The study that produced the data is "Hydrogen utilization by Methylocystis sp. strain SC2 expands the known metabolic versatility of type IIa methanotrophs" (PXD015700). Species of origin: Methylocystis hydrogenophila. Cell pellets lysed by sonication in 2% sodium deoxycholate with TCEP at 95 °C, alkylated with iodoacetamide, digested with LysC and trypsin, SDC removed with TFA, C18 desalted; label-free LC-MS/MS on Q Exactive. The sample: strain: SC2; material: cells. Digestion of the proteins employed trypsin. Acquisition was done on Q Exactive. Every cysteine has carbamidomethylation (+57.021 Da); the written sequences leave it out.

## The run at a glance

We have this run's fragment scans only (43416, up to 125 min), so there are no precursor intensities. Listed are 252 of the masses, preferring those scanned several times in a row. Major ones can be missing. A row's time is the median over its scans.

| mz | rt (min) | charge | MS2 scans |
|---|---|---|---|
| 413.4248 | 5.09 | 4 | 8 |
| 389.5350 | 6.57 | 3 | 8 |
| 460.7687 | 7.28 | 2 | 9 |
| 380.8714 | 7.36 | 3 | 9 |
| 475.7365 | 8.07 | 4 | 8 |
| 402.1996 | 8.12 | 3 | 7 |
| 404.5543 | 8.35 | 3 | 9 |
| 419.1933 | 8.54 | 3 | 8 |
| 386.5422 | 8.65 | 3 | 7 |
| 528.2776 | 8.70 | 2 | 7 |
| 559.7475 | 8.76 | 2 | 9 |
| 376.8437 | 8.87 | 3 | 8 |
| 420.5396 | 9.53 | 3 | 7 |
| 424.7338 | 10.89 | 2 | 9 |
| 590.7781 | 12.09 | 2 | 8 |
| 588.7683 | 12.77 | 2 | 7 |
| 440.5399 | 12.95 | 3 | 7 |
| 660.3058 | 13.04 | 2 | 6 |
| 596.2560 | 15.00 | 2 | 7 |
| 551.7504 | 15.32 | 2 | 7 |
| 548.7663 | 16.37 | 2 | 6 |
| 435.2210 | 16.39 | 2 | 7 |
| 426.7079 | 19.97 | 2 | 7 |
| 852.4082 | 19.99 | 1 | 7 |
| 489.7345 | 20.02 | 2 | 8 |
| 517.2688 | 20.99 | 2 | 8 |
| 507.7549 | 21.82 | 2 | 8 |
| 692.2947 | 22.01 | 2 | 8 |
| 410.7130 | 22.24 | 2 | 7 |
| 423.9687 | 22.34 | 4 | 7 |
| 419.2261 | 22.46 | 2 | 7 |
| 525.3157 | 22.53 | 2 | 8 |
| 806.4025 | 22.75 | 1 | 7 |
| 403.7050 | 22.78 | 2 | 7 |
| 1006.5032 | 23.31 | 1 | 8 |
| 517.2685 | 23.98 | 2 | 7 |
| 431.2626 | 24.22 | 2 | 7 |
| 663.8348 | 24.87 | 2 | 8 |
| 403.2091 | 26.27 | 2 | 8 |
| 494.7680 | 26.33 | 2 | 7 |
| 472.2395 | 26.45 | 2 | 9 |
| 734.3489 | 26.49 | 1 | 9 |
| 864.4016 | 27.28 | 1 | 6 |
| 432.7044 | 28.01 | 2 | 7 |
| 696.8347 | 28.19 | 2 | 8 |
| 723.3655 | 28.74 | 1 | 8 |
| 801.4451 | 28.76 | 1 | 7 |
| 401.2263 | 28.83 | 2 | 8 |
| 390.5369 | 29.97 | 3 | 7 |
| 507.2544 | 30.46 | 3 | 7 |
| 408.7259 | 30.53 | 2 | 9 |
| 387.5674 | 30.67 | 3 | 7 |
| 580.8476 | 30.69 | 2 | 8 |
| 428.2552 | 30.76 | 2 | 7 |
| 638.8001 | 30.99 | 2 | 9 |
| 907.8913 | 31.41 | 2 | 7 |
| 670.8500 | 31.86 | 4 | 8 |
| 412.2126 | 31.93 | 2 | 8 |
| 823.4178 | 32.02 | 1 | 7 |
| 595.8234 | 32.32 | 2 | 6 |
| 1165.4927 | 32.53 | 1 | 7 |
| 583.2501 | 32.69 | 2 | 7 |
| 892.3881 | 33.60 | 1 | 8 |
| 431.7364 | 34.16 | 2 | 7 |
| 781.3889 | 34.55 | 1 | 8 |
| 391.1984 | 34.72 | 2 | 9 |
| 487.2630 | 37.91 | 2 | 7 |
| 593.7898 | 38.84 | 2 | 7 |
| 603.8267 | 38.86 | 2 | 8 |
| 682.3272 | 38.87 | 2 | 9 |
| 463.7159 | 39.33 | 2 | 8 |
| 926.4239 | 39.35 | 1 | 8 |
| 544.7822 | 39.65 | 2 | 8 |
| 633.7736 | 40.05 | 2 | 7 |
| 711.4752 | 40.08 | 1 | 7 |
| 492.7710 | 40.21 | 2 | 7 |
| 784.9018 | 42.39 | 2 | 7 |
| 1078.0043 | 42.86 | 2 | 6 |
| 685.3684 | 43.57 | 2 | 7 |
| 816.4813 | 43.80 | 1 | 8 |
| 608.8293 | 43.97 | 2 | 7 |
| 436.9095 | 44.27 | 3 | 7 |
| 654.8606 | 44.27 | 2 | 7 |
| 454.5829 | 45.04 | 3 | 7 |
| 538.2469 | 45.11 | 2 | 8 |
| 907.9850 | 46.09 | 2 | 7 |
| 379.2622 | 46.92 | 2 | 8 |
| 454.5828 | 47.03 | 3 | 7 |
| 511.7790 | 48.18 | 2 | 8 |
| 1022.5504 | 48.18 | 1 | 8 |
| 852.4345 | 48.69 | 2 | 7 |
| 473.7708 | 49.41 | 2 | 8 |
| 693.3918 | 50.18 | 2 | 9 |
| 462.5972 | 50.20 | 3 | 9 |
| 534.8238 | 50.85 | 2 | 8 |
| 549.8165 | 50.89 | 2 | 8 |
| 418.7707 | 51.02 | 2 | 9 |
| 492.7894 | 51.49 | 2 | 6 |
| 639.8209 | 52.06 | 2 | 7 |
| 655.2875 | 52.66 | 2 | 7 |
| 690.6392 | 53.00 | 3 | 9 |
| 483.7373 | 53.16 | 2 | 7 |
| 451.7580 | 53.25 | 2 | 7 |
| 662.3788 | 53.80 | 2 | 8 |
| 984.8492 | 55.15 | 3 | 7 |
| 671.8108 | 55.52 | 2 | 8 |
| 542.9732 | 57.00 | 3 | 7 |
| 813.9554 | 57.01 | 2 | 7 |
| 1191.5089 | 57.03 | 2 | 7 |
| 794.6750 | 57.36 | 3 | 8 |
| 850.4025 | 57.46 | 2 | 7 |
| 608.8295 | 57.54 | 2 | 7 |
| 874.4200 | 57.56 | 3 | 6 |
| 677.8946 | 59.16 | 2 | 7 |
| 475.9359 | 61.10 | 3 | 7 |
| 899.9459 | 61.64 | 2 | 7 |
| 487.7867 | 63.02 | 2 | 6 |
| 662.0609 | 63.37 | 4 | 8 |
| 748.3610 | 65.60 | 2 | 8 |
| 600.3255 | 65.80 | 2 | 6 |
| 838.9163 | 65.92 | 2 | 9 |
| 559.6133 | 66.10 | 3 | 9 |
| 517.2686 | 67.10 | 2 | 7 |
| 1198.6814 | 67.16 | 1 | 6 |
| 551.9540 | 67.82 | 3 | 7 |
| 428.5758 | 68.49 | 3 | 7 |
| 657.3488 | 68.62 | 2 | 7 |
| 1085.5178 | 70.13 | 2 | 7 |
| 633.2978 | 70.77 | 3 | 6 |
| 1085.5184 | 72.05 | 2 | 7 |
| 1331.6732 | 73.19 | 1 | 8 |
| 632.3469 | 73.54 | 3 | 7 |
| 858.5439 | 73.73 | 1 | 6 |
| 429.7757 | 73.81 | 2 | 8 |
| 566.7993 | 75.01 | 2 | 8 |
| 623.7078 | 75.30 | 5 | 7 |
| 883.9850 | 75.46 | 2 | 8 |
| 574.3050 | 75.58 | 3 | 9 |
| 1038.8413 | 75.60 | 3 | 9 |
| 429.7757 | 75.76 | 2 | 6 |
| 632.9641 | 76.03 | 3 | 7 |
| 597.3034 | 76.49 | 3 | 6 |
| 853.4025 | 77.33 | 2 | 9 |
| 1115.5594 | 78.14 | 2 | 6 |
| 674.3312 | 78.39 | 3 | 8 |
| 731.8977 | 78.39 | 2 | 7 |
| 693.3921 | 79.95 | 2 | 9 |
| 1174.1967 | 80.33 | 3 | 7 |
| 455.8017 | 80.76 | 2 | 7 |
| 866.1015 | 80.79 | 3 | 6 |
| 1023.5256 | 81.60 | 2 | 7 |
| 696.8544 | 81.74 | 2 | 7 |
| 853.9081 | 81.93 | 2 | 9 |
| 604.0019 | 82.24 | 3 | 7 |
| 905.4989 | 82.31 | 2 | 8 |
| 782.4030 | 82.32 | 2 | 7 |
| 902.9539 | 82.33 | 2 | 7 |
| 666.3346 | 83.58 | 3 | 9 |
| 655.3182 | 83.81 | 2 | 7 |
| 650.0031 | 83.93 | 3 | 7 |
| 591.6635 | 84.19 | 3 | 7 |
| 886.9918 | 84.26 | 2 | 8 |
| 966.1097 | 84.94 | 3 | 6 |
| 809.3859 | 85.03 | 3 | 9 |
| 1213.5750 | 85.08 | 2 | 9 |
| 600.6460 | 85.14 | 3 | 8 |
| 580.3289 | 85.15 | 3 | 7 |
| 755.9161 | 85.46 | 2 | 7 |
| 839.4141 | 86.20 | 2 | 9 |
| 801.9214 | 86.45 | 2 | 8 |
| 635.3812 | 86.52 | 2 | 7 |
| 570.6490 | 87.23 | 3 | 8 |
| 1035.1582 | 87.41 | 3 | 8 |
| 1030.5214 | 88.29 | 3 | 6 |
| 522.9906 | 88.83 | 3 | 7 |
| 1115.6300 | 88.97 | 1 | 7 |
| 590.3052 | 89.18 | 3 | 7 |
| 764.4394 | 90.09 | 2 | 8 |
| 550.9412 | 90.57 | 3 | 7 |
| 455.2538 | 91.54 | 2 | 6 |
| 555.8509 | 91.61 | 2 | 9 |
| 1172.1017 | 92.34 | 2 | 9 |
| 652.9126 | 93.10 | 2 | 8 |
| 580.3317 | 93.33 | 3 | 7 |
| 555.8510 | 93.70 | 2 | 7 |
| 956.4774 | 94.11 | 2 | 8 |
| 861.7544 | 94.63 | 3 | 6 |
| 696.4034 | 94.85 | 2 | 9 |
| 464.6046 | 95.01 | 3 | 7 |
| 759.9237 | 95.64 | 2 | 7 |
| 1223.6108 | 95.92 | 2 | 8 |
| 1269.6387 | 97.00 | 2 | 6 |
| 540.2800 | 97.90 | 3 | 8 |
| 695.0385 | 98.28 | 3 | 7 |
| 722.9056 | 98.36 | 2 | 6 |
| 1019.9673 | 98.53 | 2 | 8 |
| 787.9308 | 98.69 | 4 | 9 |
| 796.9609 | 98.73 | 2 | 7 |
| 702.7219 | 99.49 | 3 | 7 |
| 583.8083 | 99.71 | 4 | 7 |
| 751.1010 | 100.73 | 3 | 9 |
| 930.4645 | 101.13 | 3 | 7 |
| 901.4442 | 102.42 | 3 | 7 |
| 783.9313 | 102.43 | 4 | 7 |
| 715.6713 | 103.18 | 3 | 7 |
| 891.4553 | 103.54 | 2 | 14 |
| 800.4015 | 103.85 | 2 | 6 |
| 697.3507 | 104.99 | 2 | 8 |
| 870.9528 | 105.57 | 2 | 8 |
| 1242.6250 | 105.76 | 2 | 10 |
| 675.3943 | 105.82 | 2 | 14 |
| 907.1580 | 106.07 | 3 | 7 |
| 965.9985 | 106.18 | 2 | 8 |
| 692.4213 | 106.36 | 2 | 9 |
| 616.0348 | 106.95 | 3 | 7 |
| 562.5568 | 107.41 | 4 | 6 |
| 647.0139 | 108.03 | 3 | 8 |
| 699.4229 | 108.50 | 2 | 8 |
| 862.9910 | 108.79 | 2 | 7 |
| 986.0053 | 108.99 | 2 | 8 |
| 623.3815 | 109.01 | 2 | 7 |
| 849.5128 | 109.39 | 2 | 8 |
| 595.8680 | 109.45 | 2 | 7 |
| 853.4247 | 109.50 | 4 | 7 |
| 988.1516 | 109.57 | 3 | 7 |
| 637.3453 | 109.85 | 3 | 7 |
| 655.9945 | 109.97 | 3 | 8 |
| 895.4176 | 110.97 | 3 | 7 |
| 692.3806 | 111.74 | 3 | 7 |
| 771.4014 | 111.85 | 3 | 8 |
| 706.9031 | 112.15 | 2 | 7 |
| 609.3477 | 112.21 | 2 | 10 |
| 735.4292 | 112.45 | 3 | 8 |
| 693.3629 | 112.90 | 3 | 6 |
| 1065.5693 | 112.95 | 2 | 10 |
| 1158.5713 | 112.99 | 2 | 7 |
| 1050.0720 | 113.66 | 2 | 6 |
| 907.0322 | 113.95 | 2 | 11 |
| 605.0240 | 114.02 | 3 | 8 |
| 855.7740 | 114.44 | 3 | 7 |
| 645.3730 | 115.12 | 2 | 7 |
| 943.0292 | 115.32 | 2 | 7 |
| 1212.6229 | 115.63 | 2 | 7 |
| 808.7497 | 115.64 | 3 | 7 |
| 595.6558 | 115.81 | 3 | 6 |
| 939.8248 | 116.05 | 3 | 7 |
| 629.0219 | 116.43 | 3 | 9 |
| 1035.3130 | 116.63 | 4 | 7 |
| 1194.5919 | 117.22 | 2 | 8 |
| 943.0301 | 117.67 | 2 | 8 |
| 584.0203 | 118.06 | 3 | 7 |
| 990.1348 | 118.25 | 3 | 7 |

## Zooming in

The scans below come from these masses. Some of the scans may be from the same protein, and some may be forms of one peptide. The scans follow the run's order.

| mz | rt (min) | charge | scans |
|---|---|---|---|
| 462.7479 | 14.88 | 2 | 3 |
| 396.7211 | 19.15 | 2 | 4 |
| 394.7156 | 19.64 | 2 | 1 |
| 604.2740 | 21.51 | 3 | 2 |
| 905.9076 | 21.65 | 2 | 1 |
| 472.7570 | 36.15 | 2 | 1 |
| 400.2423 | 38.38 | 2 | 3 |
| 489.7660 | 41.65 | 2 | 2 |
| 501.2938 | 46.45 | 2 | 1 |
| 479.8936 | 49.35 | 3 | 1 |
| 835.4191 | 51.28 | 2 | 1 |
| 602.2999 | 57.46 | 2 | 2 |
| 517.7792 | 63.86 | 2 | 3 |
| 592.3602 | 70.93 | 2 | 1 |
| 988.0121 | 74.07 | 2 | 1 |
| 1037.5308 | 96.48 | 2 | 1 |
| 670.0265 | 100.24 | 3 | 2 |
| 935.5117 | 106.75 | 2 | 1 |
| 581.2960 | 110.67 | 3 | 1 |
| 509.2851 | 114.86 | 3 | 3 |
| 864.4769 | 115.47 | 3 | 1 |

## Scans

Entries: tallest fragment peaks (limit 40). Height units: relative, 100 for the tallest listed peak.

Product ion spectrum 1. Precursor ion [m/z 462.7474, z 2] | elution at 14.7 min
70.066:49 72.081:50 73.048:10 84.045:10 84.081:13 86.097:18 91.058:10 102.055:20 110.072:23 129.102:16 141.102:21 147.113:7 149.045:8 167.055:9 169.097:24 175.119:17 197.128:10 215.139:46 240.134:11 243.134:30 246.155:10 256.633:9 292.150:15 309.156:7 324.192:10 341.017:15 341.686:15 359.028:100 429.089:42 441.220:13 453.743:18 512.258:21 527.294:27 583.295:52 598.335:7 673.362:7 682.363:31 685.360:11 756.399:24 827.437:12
Annotated peaks: 72.081 V immonium; 84.045 E-H2O immonium; 86.097 L/I immonium; 102.055 a1; 110.072 H immonium; 175.119 y1; 215.139 a2; 243.134 b2; 256.633 y4^2; 292.150 y5^2; 324.192 b3-H2O; 341.686 y6^2; 441.220 y3; 453.743 precursor-H2O^2; 512.258 y4; 583.295 y5; 682.363 y6
Top candidate: ELVAAHER
P(correct): 0.99
Other possibilities: n/a
Source protein: CBS domain-containing protein (F7D13_15395, A0ABX6EKI2, Methylocystis rosea)

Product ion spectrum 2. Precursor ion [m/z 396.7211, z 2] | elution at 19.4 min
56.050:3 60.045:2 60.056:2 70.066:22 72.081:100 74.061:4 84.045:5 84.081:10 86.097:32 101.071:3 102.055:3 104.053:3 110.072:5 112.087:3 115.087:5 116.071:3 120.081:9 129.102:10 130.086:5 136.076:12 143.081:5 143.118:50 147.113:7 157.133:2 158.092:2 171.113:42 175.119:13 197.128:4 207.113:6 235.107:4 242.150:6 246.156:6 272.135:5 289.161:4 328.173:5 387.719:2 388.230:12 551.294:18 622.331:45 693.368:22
Annotated peaks: 72.081 V immonium; 112.087 R-NH3 immonium; 115.087 internal AA-CO; 136.076 Y immonium; 143.081 internal AA; 143.118 a2; 158.092 y1-NH3; 171.113 b2; 175.119 y1; 207.113 internal AY-CO; 235.107 internal AY; 242.150 b3; 272.135 y2-NH3; 289.161 y2; 387.719 precursor-H2O^2; 388.230 y3; 551.294 y4; 622.331 y5; 693.368 y6
Top candidate: VAAYVNR
P(correct): 0.99
Other possibilities: n/a
Source protein: Tetratricopeptide repeat protein (F7D13_02855, A0ABX6EDX8, Methylocystis rosea)

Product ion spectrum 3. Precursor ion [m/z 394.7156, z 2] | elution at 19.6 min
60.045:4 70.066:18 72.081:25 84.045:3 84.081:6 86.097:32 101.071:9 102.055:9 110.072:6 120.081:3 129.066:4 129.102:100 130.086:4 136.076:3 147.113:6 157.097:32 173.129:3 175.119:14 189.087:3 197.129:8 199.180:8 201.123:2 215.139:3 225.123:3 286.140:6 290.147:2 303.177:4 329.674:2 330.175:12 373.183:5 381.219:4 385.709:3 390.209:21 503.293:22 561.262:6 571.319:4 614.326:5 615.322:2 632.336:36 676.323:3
Annotated peaks: 60.045 S immonium; 72.081 V immonium; 84.045 E-H2O immonium; 86.097 L/I immonium; 101.071 Q immonium; 102.055 E immonium; 129.102 a2; 157.097 b2; 173.129 internal LS-CO; 175.119 y1; 201.123 internal LS; 286.140 b3; 303.177 y2; 373.183 y3-NH3; 385.709 precursor-H2O^2; 390.209 y3; 503.293 y4; 632.336 y5
Top candidate: GVELSQR
P(correct): 0.99
Other possibilities: n/a
Source protein: Methionine biosynthesis protein MetW (metW, A0ABX6EHW7, Methylocystis rosea)

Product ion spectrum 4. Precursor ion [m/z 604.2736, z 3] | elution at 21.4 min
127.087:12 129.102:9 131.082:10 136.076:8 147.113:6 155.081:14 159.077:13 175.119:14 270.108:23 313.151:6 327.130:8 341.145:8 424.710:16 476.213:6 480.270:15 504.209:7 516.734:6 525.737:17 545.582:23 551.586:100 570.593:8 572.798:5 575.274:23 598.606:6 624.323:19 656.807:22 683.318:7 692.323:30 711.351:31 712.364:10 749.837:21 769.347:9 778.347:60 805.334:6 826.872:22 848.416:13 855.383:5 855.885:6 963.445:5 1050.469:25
Annotated peaks: 127.087 internal GP-CO; 131.082 a2; 136.076 Y immonium; 155.081 internal GP; 159.077 b2; 175.119 y1; 270.108 internal PGD; 313.151 b4; 327.130 internal GPGD; 341.145 internal PGDA; 424.710 y8^2; 480.270 y4; 504.209 internal PGDAY; 516.734 y10-H2O^2; 525.737 y10^2; 551.586 y16^3; 570.593 y17^3; 575.274 y11^2; 598.606 precursor-NH3^3; 624.323 y6; 656.807 y12^2; 683.318 y13-H2O^2; 692.323 y13^2; 711.351 y7; 749.837 y14^2; 769.347 y15-H2O^2; 778.347 y15^2; 826.872 y16^2; 848.416 y8; 855.383 y17^2; 855.885 y17^2 M+1; 963.445 y9; 1050.469 y10
Top candidate: TGPGDAYVSDHSGSPHAR
P(correct): 0.99
Other possibilities: n/a
Source protein: Succinate dehydrogenase hydrophobic membrane anchor subunit (sdhD, A0ABX6EGN9, Methylocystis rosea)

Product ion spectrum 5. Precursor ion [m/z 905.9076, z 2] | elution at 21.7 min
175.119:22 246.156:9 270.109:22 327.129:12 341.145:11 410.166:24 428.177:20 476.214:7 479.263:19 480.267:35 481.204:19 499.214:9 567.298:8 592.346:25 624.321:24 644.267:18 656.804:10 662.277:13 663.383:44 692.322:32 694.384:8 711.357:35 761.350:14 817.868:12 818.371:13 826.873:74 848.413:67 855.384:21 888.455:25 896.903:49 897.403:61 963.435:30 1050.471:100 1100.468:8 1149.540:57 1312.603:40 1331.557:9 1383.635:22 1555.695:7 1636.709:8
The same neutral mass as scan 4, at another charge and at about the same time. The peaks in common include scan 4's y7, y8, y9, y10, y12^2, y13^2, y16^2 and y17^2.
Annotated peaks: 175.119 y1; 246.156 y2; 270.109 internal PGD; 327.129 internal GPGD; 341.145 internal PGDA; 410.166 b5-H2O; 428.177 b5; 480.267 y4; 481.204 b6-H2O; 499.214 b6; 567.298 y5; 624.321 y6; 644.267 b7-H2O; 656.804 y12^2; 662.277 b7; 692.322 y13^2; 711.357 y7; 761.350 b8; 817.868 y16-H2O^2; 818.371 y16-H2O^2 M+1; 826.873 y16^2; 848.413 y8; 855.384 y17^2; 896.903 precursor-H2O^2; 897.403 precursor-NH3^2; 963.435 y9; 1050.471 y10; 1100.468 b11; 1149.540 y11; 1312.603 y12; 1331.557 b14; 1383.635 y13; 1555.695 y15; 1636.709 b17
Top candidate: TGPGDAYVSDHSGSPHAR
P(correct): 0.99
Other possibilities: n/a
Source protein: Succinate dehydrogenase hydrophobic membrane anchor subunit (sdhD, A0ABX6EGN9, Methylocystis rosea)

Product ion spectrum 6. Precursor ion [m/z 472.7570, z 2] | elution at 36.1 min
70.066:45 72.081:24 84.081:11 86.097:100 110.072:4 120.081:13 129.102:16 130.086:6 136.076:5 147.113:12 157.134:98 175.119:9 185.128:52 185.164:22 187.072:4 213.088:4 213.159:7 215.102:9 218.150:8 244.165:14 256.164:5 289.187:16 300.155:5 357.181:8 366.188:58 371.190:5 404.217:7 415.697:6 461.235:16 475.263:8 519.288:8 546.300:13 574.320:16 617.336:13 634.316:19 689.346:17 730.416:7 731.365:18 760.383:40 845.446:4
Annotated peaks: 84.081 K-NH3 immonium; 86.097 L/I immonium; 129.102 y1-H2O; 130.086 y1-NH3; 147.113 y1; 157.134 a2; 185.128 b2; 187.072 internal AD; 218.150 y2; 256.164 b3; 289.187 y3; 300.155 internal LAD; 371.190 b4; 404.217 y4; 461.235 y5; 574.320 y6; 689.346 y7; 760.383 y8
Top candidate: ALADLGDAAK
P(correct): 0.99
Other possibilities: n/a
Source protein: Tetratricopeptide repeat protein (F7D13_02855, A0ABX6EDX8, Methylocystis rosea)

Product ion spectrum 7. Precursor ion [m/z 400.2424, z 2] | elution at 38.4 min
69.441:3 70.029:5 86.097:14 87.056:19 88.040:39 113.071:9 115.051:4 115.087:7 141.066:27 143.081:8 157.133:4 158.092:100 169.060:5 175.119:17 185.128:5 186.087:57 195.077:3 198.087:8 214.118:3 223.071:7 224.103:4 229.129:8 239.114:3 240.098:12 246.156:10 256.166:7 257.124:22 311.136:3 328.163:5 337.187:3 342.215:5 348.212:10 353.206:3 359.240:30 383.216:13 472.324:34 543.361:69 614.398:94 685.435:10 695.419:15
Annotated peaks: 86.097 L/I immonium; 87.056 a1; 115.087 internal AA-CO; 143.081 internal AA; 157.133 internal AL-CO; 158.092 a2; 169.060 b2-NH3; 175.119 y1; 185.128 internal AL; 186.087 b2; 214.118 internal AAA; 229.129 a3; 239.114 b3-H2O; 240.098 b3-NH3; 246.156 y2; 256.166 internal AAL; 257.124 b3; 311.136 b4-NH3; 328.163 b4; 342.215 y3-NH3; 359.240 y3; 472.324 y4; 543.361 y5; 614.398 y6; 685.435 y7
Top candidate: NAAALLAR
P(correct): 0.99
Other possibilities: n/a
Source protein: Tetratricopeptide repeat protein (F7D13_02855, A0ABX6EDX8, Methylocystis rosea)

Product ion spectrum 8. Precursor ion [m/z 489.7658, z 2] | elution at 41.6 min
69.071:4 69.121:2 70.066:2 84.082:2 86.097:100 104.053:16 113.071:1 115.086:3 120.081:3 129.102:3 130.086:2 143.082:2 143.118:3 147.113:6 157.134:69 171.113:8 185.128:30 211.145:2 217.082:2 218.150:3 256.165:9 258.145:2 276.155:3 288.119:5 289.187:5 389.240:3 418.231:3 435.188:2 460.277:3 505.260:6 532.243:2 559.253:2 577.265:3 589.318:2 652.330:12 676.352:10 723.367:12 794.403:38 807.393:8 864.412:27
Annotated peaks: 84.082 K-NH3 immonium; 86.097 L/I immonium; 115.086 internal AA-CO; 120.081 F immonium; 129.102 y1-H2O; 130.086 y1-NH3; 143.082 internal AA; 147.113 y1; 157.134 a2; 185.128 b2; 217.082 internal SE; 218.150 y2; 256.165 b3; 288.119 internal SEA; 289.187 y3; 418.231 y4; 435.188 internal AFSE; 505.260 y5; 652.330 y6; 723.367 y7; 794.403 y8
Top candidate: AIAAFSEAAK
P(correct): 0.99
Other possibilities: n/a
Source protein: Tetratricopeptide repeat protein (F7D13_02855, A0ABX6EDX8, Methylocystis rosea)
Probably co-isolated: IGMSEALEK/2 at m/z 489.25, with 171.113 b2; 276.155 y2; 389.240 y3; 460.277 y4; 589.318 y5; 676.352 y6; 807.393 y7; 864.412 y8

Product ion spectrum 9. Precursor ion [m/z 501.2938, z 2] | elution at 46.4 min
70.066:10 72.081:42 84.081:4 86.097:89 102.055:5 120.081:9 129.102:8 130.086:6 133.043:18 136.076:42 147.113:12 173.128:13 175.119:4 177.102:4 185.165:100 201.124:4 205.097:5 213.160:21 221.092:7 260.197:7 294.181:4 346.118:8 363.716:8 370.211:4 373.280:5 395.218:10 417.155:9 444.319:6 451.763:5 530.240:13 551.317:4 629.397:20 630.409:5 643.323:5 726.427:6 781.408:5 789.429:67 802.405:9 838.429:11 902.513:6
Annotated peaks: 72.081 V immonium; 84.081 K-NH3 immonium; 86.097 L/I immonium; 129.102 y1-H2O; 130.086 y1-NH3; 133.043 C(cam) immonium; 147.113 y1; 185.165 a2; 213.160 b2; 260.197 y2; 346.118 internal CGQ; 370.211 internal GQAL; 373.280 y3; 395.218 y7^2; 417.155 internal CGQA; 444.319 y4; 451.763 y8^2; 629.397 y6; 789.429 y7; 902.513 y8
Top candidate: VICGQALIK
P(correct): 0.99
Other possibilities: n/a
Source protein: DUF1737 domain-containing protein (EHO51_11505, A0A3G8MAP0, Methylocystis rosea)

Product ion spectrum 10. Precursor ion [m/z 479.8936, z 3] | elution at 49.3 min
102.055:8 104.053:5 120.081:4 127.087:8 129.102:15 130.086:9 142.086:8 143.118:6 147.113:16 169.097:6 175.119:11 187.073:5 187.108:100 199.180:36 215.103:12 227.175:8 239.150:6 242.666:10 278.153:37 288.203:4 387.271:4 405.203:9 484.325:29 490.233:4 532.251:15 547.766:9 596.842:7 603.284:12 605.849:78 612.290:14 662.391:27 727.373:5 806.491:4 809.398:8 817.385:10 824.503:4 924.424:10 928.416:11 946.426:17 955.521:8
Annotated peaks: 102.055 E immonium; 104.053 M immonium; 129.102 y1-H2O; 130.086 y1-NH3; 147.113 y1; 187.073 internal EG; 187.108 a2; 215.103 b2; 278.153 y2; 405.203 y6^2; 490.233 y4; 532.251 internal DYRP; 547.766 y9^2; 603.284 y10-H2O^2; 612.290 y10^2; 809.398 y6; 924.424 y7
Top candidate: DVEGLDYRPDMK
P(correct): 0.99
Other possibilities: n/a
Source protein: DUF1737 domain-containing protein (EHO51_11505, A0A3G8MAP0, Methylocystis rosea)

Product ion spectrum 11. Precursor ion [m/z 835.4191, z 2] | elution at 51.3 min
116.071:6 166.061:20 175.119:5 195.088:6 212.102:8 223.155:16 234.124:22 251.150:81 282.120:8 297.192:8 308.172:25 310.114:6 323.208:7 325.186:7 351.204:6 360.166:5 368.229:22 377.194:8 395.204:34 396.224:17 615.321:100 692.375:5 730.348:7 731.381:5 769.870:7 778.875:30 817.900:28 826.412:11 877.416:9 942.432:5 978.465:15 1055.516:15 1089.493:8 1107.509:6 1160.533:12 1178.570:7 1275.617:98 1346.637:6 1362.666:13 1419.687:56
Annotated peaks: 175.119 y1; 195.088 internal HG; 223.155 a2; 251.150 b2; 282.120 internal HGS; 308.172 b3; 377.194 b4-H2O; 395.204 b4; 615.321 y5; 692.375 b7; 730.348 y6; 769.870 y14-H2O^2; 778.875 y14^2; 826.412 precursor-H2O^2; 877.416 y7; 978.465 y8; 1055.516 b10; 1178.570 y10; 1362.666 y12; 1419.687 y13
Top candidate: LHGSPSLTFDPTQNR
P(correct): 0.99
Other possibilities: n/a
Source protein: DUF1737 domain-containing protein (EHO51_11505, A0A3G8MAP0, Methylocystis rosea)

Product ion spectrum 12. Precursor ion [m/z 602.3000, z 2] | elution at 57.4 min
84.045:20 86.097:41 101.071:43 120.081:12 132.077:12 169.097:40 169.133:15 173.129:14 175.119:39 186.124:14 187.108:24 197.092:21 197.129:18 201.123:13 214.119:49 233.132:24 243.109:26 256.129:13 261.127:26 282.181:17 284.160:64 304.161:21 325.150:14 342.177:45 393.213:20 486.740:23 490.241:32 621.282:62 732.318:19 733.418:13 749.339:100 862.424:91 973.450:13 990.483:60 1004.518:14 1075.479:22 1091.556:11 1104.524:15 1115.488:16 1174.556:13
Annotated peaks: 84.045 E-H2O immonium; 86.097 L/I immonium; 101.071 Q immonium; 175.119 y1; 186.124 a2; 197.092 b2-NH3; 214.119 b2; 243.109 internal NQ; 304.161 y2; 325.150 b3-NH3; 342.177 b3; 486.740 y7-H2O^2; 490.241 y3; 621.282 y4; 732.318 y5-NH3; 749.339 y5; 862.424 y6; 973.450 y7-NH3; 990.483 y7; 1104.524 y8
Top candidate: VNQLQMWER
P(correct): 0.99
Other possibilities: n/a
Source protein: YARHG domain-containing protein (F7D13_08970, A0ABX6EJV8, Methylocystis rosea)

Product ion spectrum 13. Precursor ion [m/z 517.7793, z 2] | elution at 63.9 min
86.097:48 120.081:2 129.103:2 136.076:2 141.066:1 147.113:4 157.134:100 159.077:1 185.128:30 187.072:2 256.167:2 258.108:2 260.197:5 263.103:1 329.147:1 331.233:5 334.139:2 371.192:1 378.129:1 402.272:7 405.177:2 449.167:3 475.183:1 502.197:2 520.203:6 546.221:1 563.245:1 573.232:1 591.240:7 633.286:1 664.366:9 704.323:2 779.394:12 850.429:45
Annotated peaks: 86.097 L/I immonium; 120.081 F immonium; 129.103 y1-H2O; 147.113 y1; 157.134 a2; 159.077 internal AD-CO; 185.128 b2; 187.072 internal AD; 256.167 b3; 258.108 internal DAA; 260.197 y2; 263.103 internal DF; 331.233 y3; 334.139 internal ADF; 371.192 b4; 378.129 internal DFD; 402.272 y4; 405.177 internal FDAA; 449.167 internal ADFD; 633.286 b6; 664.366 y6; 704.323 b7; 779.394 y7; 850.429 y8
Top candidate: AIADFDAALK
P(correct): 0.99
Other possibilities: n/a
Source protein: Tetratricopeptide repeat protein (F7D13_02855, A0ABX6EDX8, Methylocystis rosea)

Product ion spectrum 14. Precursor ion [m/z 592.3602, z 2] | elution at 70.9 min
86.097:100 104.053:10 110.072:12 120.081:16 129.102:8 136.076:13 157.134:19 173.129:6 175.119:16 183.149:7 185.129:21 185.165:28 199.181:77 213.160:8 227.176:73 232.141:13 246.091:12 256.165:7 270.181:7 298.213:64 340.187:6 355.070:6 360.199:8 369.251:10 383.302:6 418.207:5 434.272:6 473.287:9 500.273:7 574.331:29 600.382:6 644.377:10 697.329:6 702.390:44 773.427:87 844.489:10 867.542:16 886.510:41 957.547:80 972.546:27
Annotated peaks: 86.097 L/I immonium; 157.134 internal LA-CO; 175.119 y1; 185.129 internal LA; 199.181 a2; 227.176 b2; 256.165 internal ALA; 298.213 b3; 360.199 y3; 369.251 internal LALA; 473.287 y4; 574.331 y5; 702.390 y6; 773.427 y7; 886.510 y8; 957.547 y9
Top candidate: LLALAQTLNAR
P(correct): 0.99
Other possibilities: n/a
Source protein: GTPase Era (era, A0ABX6ELK0, Methylocystis rosea)

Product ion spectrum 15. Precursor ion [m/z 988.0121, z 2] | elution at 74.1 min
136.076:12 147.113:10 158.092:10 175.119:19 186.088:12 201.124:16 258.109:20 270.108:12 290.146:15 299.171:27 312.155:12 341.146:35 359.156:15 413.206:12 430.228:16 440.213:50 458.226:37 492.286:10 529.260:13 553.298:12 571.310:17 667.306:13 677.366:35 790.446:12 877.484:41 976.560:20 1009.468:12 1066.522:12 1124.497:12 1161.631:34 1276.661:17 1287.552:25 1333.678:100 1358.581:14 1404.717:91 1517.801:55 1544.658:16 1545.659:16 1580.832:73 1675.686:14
Annotated peaks: 147.113 y1; 158.092 internal GQ-CO; 186.088 internal GQ; 201.124 internal TV; 258.109 b3; 299.171 internal LGQ; 341.146 b4-H2O; 359.156 b4; 430.228 a5; 440.213 b5-H2O; 458.226 b5; 492.286 y4; 553.298 b6-H2O; 571.310 b6; 677.366 y6; 790.446 y7; 877.484 y8; 976.560 y9; 1161.631 y11; 1276.661 y12; 1333.678 y13; 1404.717 y14; 1517.801 y15
Top candidate: AGETVIAGDGQVSLGQTIMK
P(correct): 0.99
Other possibilities: n/a
Source protein: ATP-dependent protease subunit HslV (hslV, A0A3G8M5C4, Methylocystis rosea)

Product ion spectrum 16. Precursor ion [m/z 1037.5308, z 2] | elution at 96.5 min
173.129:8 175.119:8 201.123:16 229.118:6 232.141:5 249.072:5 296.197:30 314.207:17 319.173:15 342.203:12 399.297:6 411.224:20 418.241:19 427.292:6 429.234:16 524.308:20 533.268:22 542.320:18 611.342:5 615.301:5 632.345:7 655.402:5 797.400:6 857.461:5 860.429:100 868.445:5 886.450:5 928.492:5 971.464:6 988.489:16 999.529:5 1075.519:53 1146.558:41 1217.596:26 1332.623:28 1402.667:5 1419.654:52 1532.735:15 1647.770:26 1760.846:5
Annotated peaks: -
Top candidate: unidentified

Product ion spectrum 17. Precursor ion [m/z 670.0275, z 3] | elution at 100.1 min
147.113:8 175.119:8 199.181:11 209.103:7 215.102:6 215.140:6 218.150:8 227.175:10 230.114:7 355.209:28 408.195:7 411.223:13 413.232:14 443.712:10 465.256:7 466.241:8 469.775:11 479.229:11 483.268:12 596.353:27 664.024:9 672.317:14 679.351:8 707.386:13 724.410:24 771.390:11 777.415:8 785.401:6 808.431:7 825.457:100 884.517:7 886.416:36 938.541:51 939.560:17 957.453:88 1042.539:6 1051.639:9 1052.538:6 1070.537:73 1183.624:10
Annotated peaks: 147.113 y1; 199.181 internal IL-CO; 209.103 internal HA; 215.102 internal VD; 215.140 internal LT; 218.150 y2; 227.175 internal IL; 230.114 internal TQ; 355.209 y3; 413.232 y7^2; 443.712 b8^2; 465.256 y4-H2O; 466.241 y4-NH3; 469.775 y8^2; 479.229 b9^2; 483.268 y4; 596.353 y5; 664.024 precursor-H2O^3; 672.317 b6; 707.386 y6-NH3; 724.410 y6; 771.390 b7; 808.431 y7-NH3; 825.457 y7; 886.416 b8; 938.541 y8; 957.453 b9; 1042.539 a10; 1070.537 b10; 1183.624 b11
Top candidate: KGIDEEVDAILTQLQHAK
P(correct): 0.99
Other possibilities: n/a
Source protein: GTPase Era (era, A0ABX6ELK0, Methylocystis rosea)

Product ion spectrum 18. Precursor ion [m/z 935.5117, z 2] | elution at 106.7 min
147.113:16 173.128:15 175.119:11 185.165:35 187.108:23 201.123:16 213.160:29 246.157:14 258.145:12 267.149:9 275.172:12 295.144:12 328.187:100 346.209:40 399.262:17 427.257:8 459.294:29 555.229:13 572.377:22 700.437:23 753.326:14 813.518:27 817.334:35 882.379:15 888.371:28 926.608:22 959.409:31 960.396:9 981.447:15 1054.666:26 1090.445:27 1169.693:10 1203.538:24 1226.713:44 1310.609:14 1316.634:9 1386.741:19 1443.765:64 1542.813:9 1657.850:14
Annotated peaks: 147.113 y1; 185.165 a2; 213.160 b2; 258.145 y2-NH3; 275.172 y2; 328.187 b3; 346.209 y3; 399.262 a4; 427.257 b4; 459.294 y4; 572.377 y5; 700.437 y6; 813.518 y7; 926.608 y8; 1054.666 y10; 1169.693 y11; 1226.713 y12; 1386.741 y13; 1443.765 y14; 1657.850 y16
Top candidate: VLDVGCGDGALLQLLAQK
P(correct): 0.99
Other possibilities: n/a
Source protein: Methionine biosynthesis protein MetW (metW, A0ABX6EHW7, Methylocystis rosea)

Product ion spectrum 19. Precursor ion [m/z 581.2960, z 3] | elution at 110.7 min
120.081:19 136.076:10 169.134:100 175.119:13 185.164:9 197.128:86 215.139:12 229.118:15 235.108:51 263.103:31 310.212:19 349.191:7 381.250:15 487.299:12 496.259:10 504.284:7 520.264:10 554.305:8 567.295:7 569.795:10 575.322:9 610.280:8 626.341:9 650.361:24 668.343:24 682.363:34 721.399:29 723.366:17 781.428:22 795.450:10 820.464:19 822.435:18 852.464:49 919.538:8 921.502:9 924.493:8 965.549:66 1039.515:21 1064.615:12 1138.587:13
Annotated peaks: 120.081 F immonium; 175.119 y1; 235.108 a2; 263.103 b2; 520.264 y9^2; 554.305 y4; 569.795 y10^2; 626.341 y11^2; 682.363 y6; 795.450 y7; 924.493 y8; 1039.515 y9; 1138.587 y10
Top candidate: DFVEIVDELGAHIER
P(correct): 0.99
Other possibilities: n/a
Source protein: Methionine biosynthesis protein MetW (metW, A0ABX6EHW7, Methylocystis rosea)

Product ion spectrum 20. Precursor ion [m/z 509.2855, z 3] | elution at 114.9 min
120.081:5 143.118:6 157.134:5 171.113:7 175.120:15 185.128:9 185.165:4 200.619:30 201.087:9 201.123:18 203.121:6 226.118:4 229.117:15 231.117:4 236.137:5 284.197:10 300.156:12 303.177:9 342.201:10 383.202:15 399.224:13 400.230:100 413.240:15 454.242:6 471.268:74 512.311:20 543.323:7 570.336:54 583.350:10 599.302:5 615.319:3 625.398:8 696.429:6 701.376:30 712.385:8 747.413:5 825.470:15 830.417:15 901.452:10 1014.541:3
Annotated peaks: 143.118 internal AV-CO; 157.134 internal LA-CO; 171.113 internal AV; 175.120 y1; 185.128 internal LA; 200.619 y4^2; 201.087 internal AE; 201.123 a2; 203.121 internal MV-CO; 226.118 internal APG; 229.117 b2; 231.117 internal MV; 236.137 y5^2; 284.197 internal LAV; 300.156 internal DLA; 303.177 y3; 342.201 b3; 383.202 y4-NH3; 399.224 internal DLAV; 400.230 y4; 413.240 b4; 454.242 y5-NH3; 471.268 y5; 512.311 b5; 570.336 y6; 625.398 b6; 696.429 b7; 701.376 y7; 825.470 b8; 830.417 y8; 901.452 y9; 1014.541 y10
Top candidate: LDLAVIAEMVAPGAR
P(correct): 0.99
Other possibilities: n/a
Source protein: Methionine biosynthesis protein MetW (metW, A0ABX6EHW7, Methylocystis rosea)

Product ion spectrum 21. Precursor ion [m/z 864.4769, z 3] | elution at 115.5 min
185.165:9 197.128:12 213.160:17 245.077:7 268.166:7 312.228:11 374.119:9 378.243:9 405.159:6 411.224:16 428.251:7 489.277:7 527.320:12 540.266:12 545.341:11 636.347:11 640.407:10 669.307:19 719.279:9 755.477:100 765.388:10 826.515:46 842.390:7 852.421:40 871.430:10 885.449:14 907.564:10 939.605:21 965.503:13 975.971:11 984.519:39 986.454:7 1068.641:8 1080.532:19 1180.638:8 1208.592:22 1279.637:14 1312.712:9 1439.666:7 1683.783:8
Annotated peaks: -
Top candidate: not identified

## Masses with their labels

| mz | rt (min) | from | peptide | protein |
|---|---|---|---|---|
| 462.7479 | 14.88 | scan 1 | ELVAAHER | CBS domain-containing protein (A0ABX6EKI2) |
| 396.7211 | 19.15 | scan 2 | VAAYVNR | Tetratricopeptide repeat protein (A0ABX6EDX8) |
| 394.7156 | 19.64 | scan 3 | GVELSQR | metW |
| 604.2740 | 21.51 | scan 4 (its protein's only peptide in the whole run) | TGPGDAYVSDHSGSPHAR | sdhD (rests on one peptide) |
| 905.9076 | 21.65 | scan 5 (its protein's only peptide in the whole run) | TGPGDAYVSDHSGSPHAR | sdhD (rests on one peptide) |
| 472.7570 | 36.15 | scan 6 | ALADLGDAAK | Tetratricopeptide repeat protein (A0ABX6EDX8) |
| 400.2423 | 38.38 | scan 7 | NAAALLAR | Tetratricopeptide repeat protein (A0ABX6EDX8) |
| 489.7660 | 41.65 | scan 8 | AIAAFSEAAK | Tetratricopeptide repeat protein (A0ABX6EDX8) |
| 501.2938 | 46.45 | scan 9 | VICGQALIK | DUF1737 domain-containing protein (A0A3G8MAP0) |
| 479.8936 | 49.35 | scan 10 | DVEGLDYRPDMK | DUF1737 domain-containing protein (A0A3G8MAP0) |
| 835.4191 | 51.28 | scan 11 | LHGSPSLTFDPTQNR | DUF1737 domain-containing protein (A0A3G8MAP0) |
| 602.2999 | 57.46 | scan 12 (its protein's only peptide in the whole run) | VNQLQMWER | YARHG domain-containing protein (A0ABX6EJV8) (rests on one peptide) |
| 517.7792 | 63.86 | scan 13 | AIADFDAALK | Tetratricopeptide repeat protein (A0ABX6EDX8) |
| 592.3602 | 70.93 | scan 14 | LLALAQTLNAR | era |
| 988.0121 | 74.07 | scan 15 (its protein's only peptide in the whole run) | AGETVIAGDGQVSLGQTIMK | hslV (rests on one peptide) |
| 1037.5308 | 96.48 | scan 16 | no label | - |
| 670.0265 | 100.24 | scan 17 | KGIDEEVDAILTQLQHAK | era |
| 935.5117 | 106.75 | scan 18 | VLDVGCGDGALLQLLAQK | metW |
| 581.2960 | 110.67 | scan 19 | DFVEIVDELGAHIER | metW |
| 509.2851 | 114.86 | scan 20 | LDLAVIAEMVAPGAR | metW |
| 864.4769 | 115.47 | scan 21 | no label | - |

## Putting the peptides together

- Scans 2, 6, 7, 8 and 13: 5 peptides of Tetratricopeptide repeat protein (F7D13_02855, A0ABX6EDX8, Methylocystis rosea). These scans cover residues 76-82, 143-150, 163-172, 197-206 and 231-240 of its 316 residues.
- Scans 3, 18, 19 and 20: 4 peptides of Methionine biosynthesis protein MetW (metW, A0ABX6EHW7, Methylocystis rosea). These scans cover residues 22-54, 61-67 and 170-184 of its 222 residues.
- Scans 9, 10 and 11: 3 peptides of DUF1737 domain-containing protein (EHO51_11505, A0A3G8MAP0, Methylocystis rosea). These scans cover residues 29-64 of its 68 residues.
- Scans 14 and 17: 2 peptides of GTPase Era (era, A0ABX6ELK0, Methylocystis rosea). These scans cover residues 105-122 and 140-150 of its 308 residues.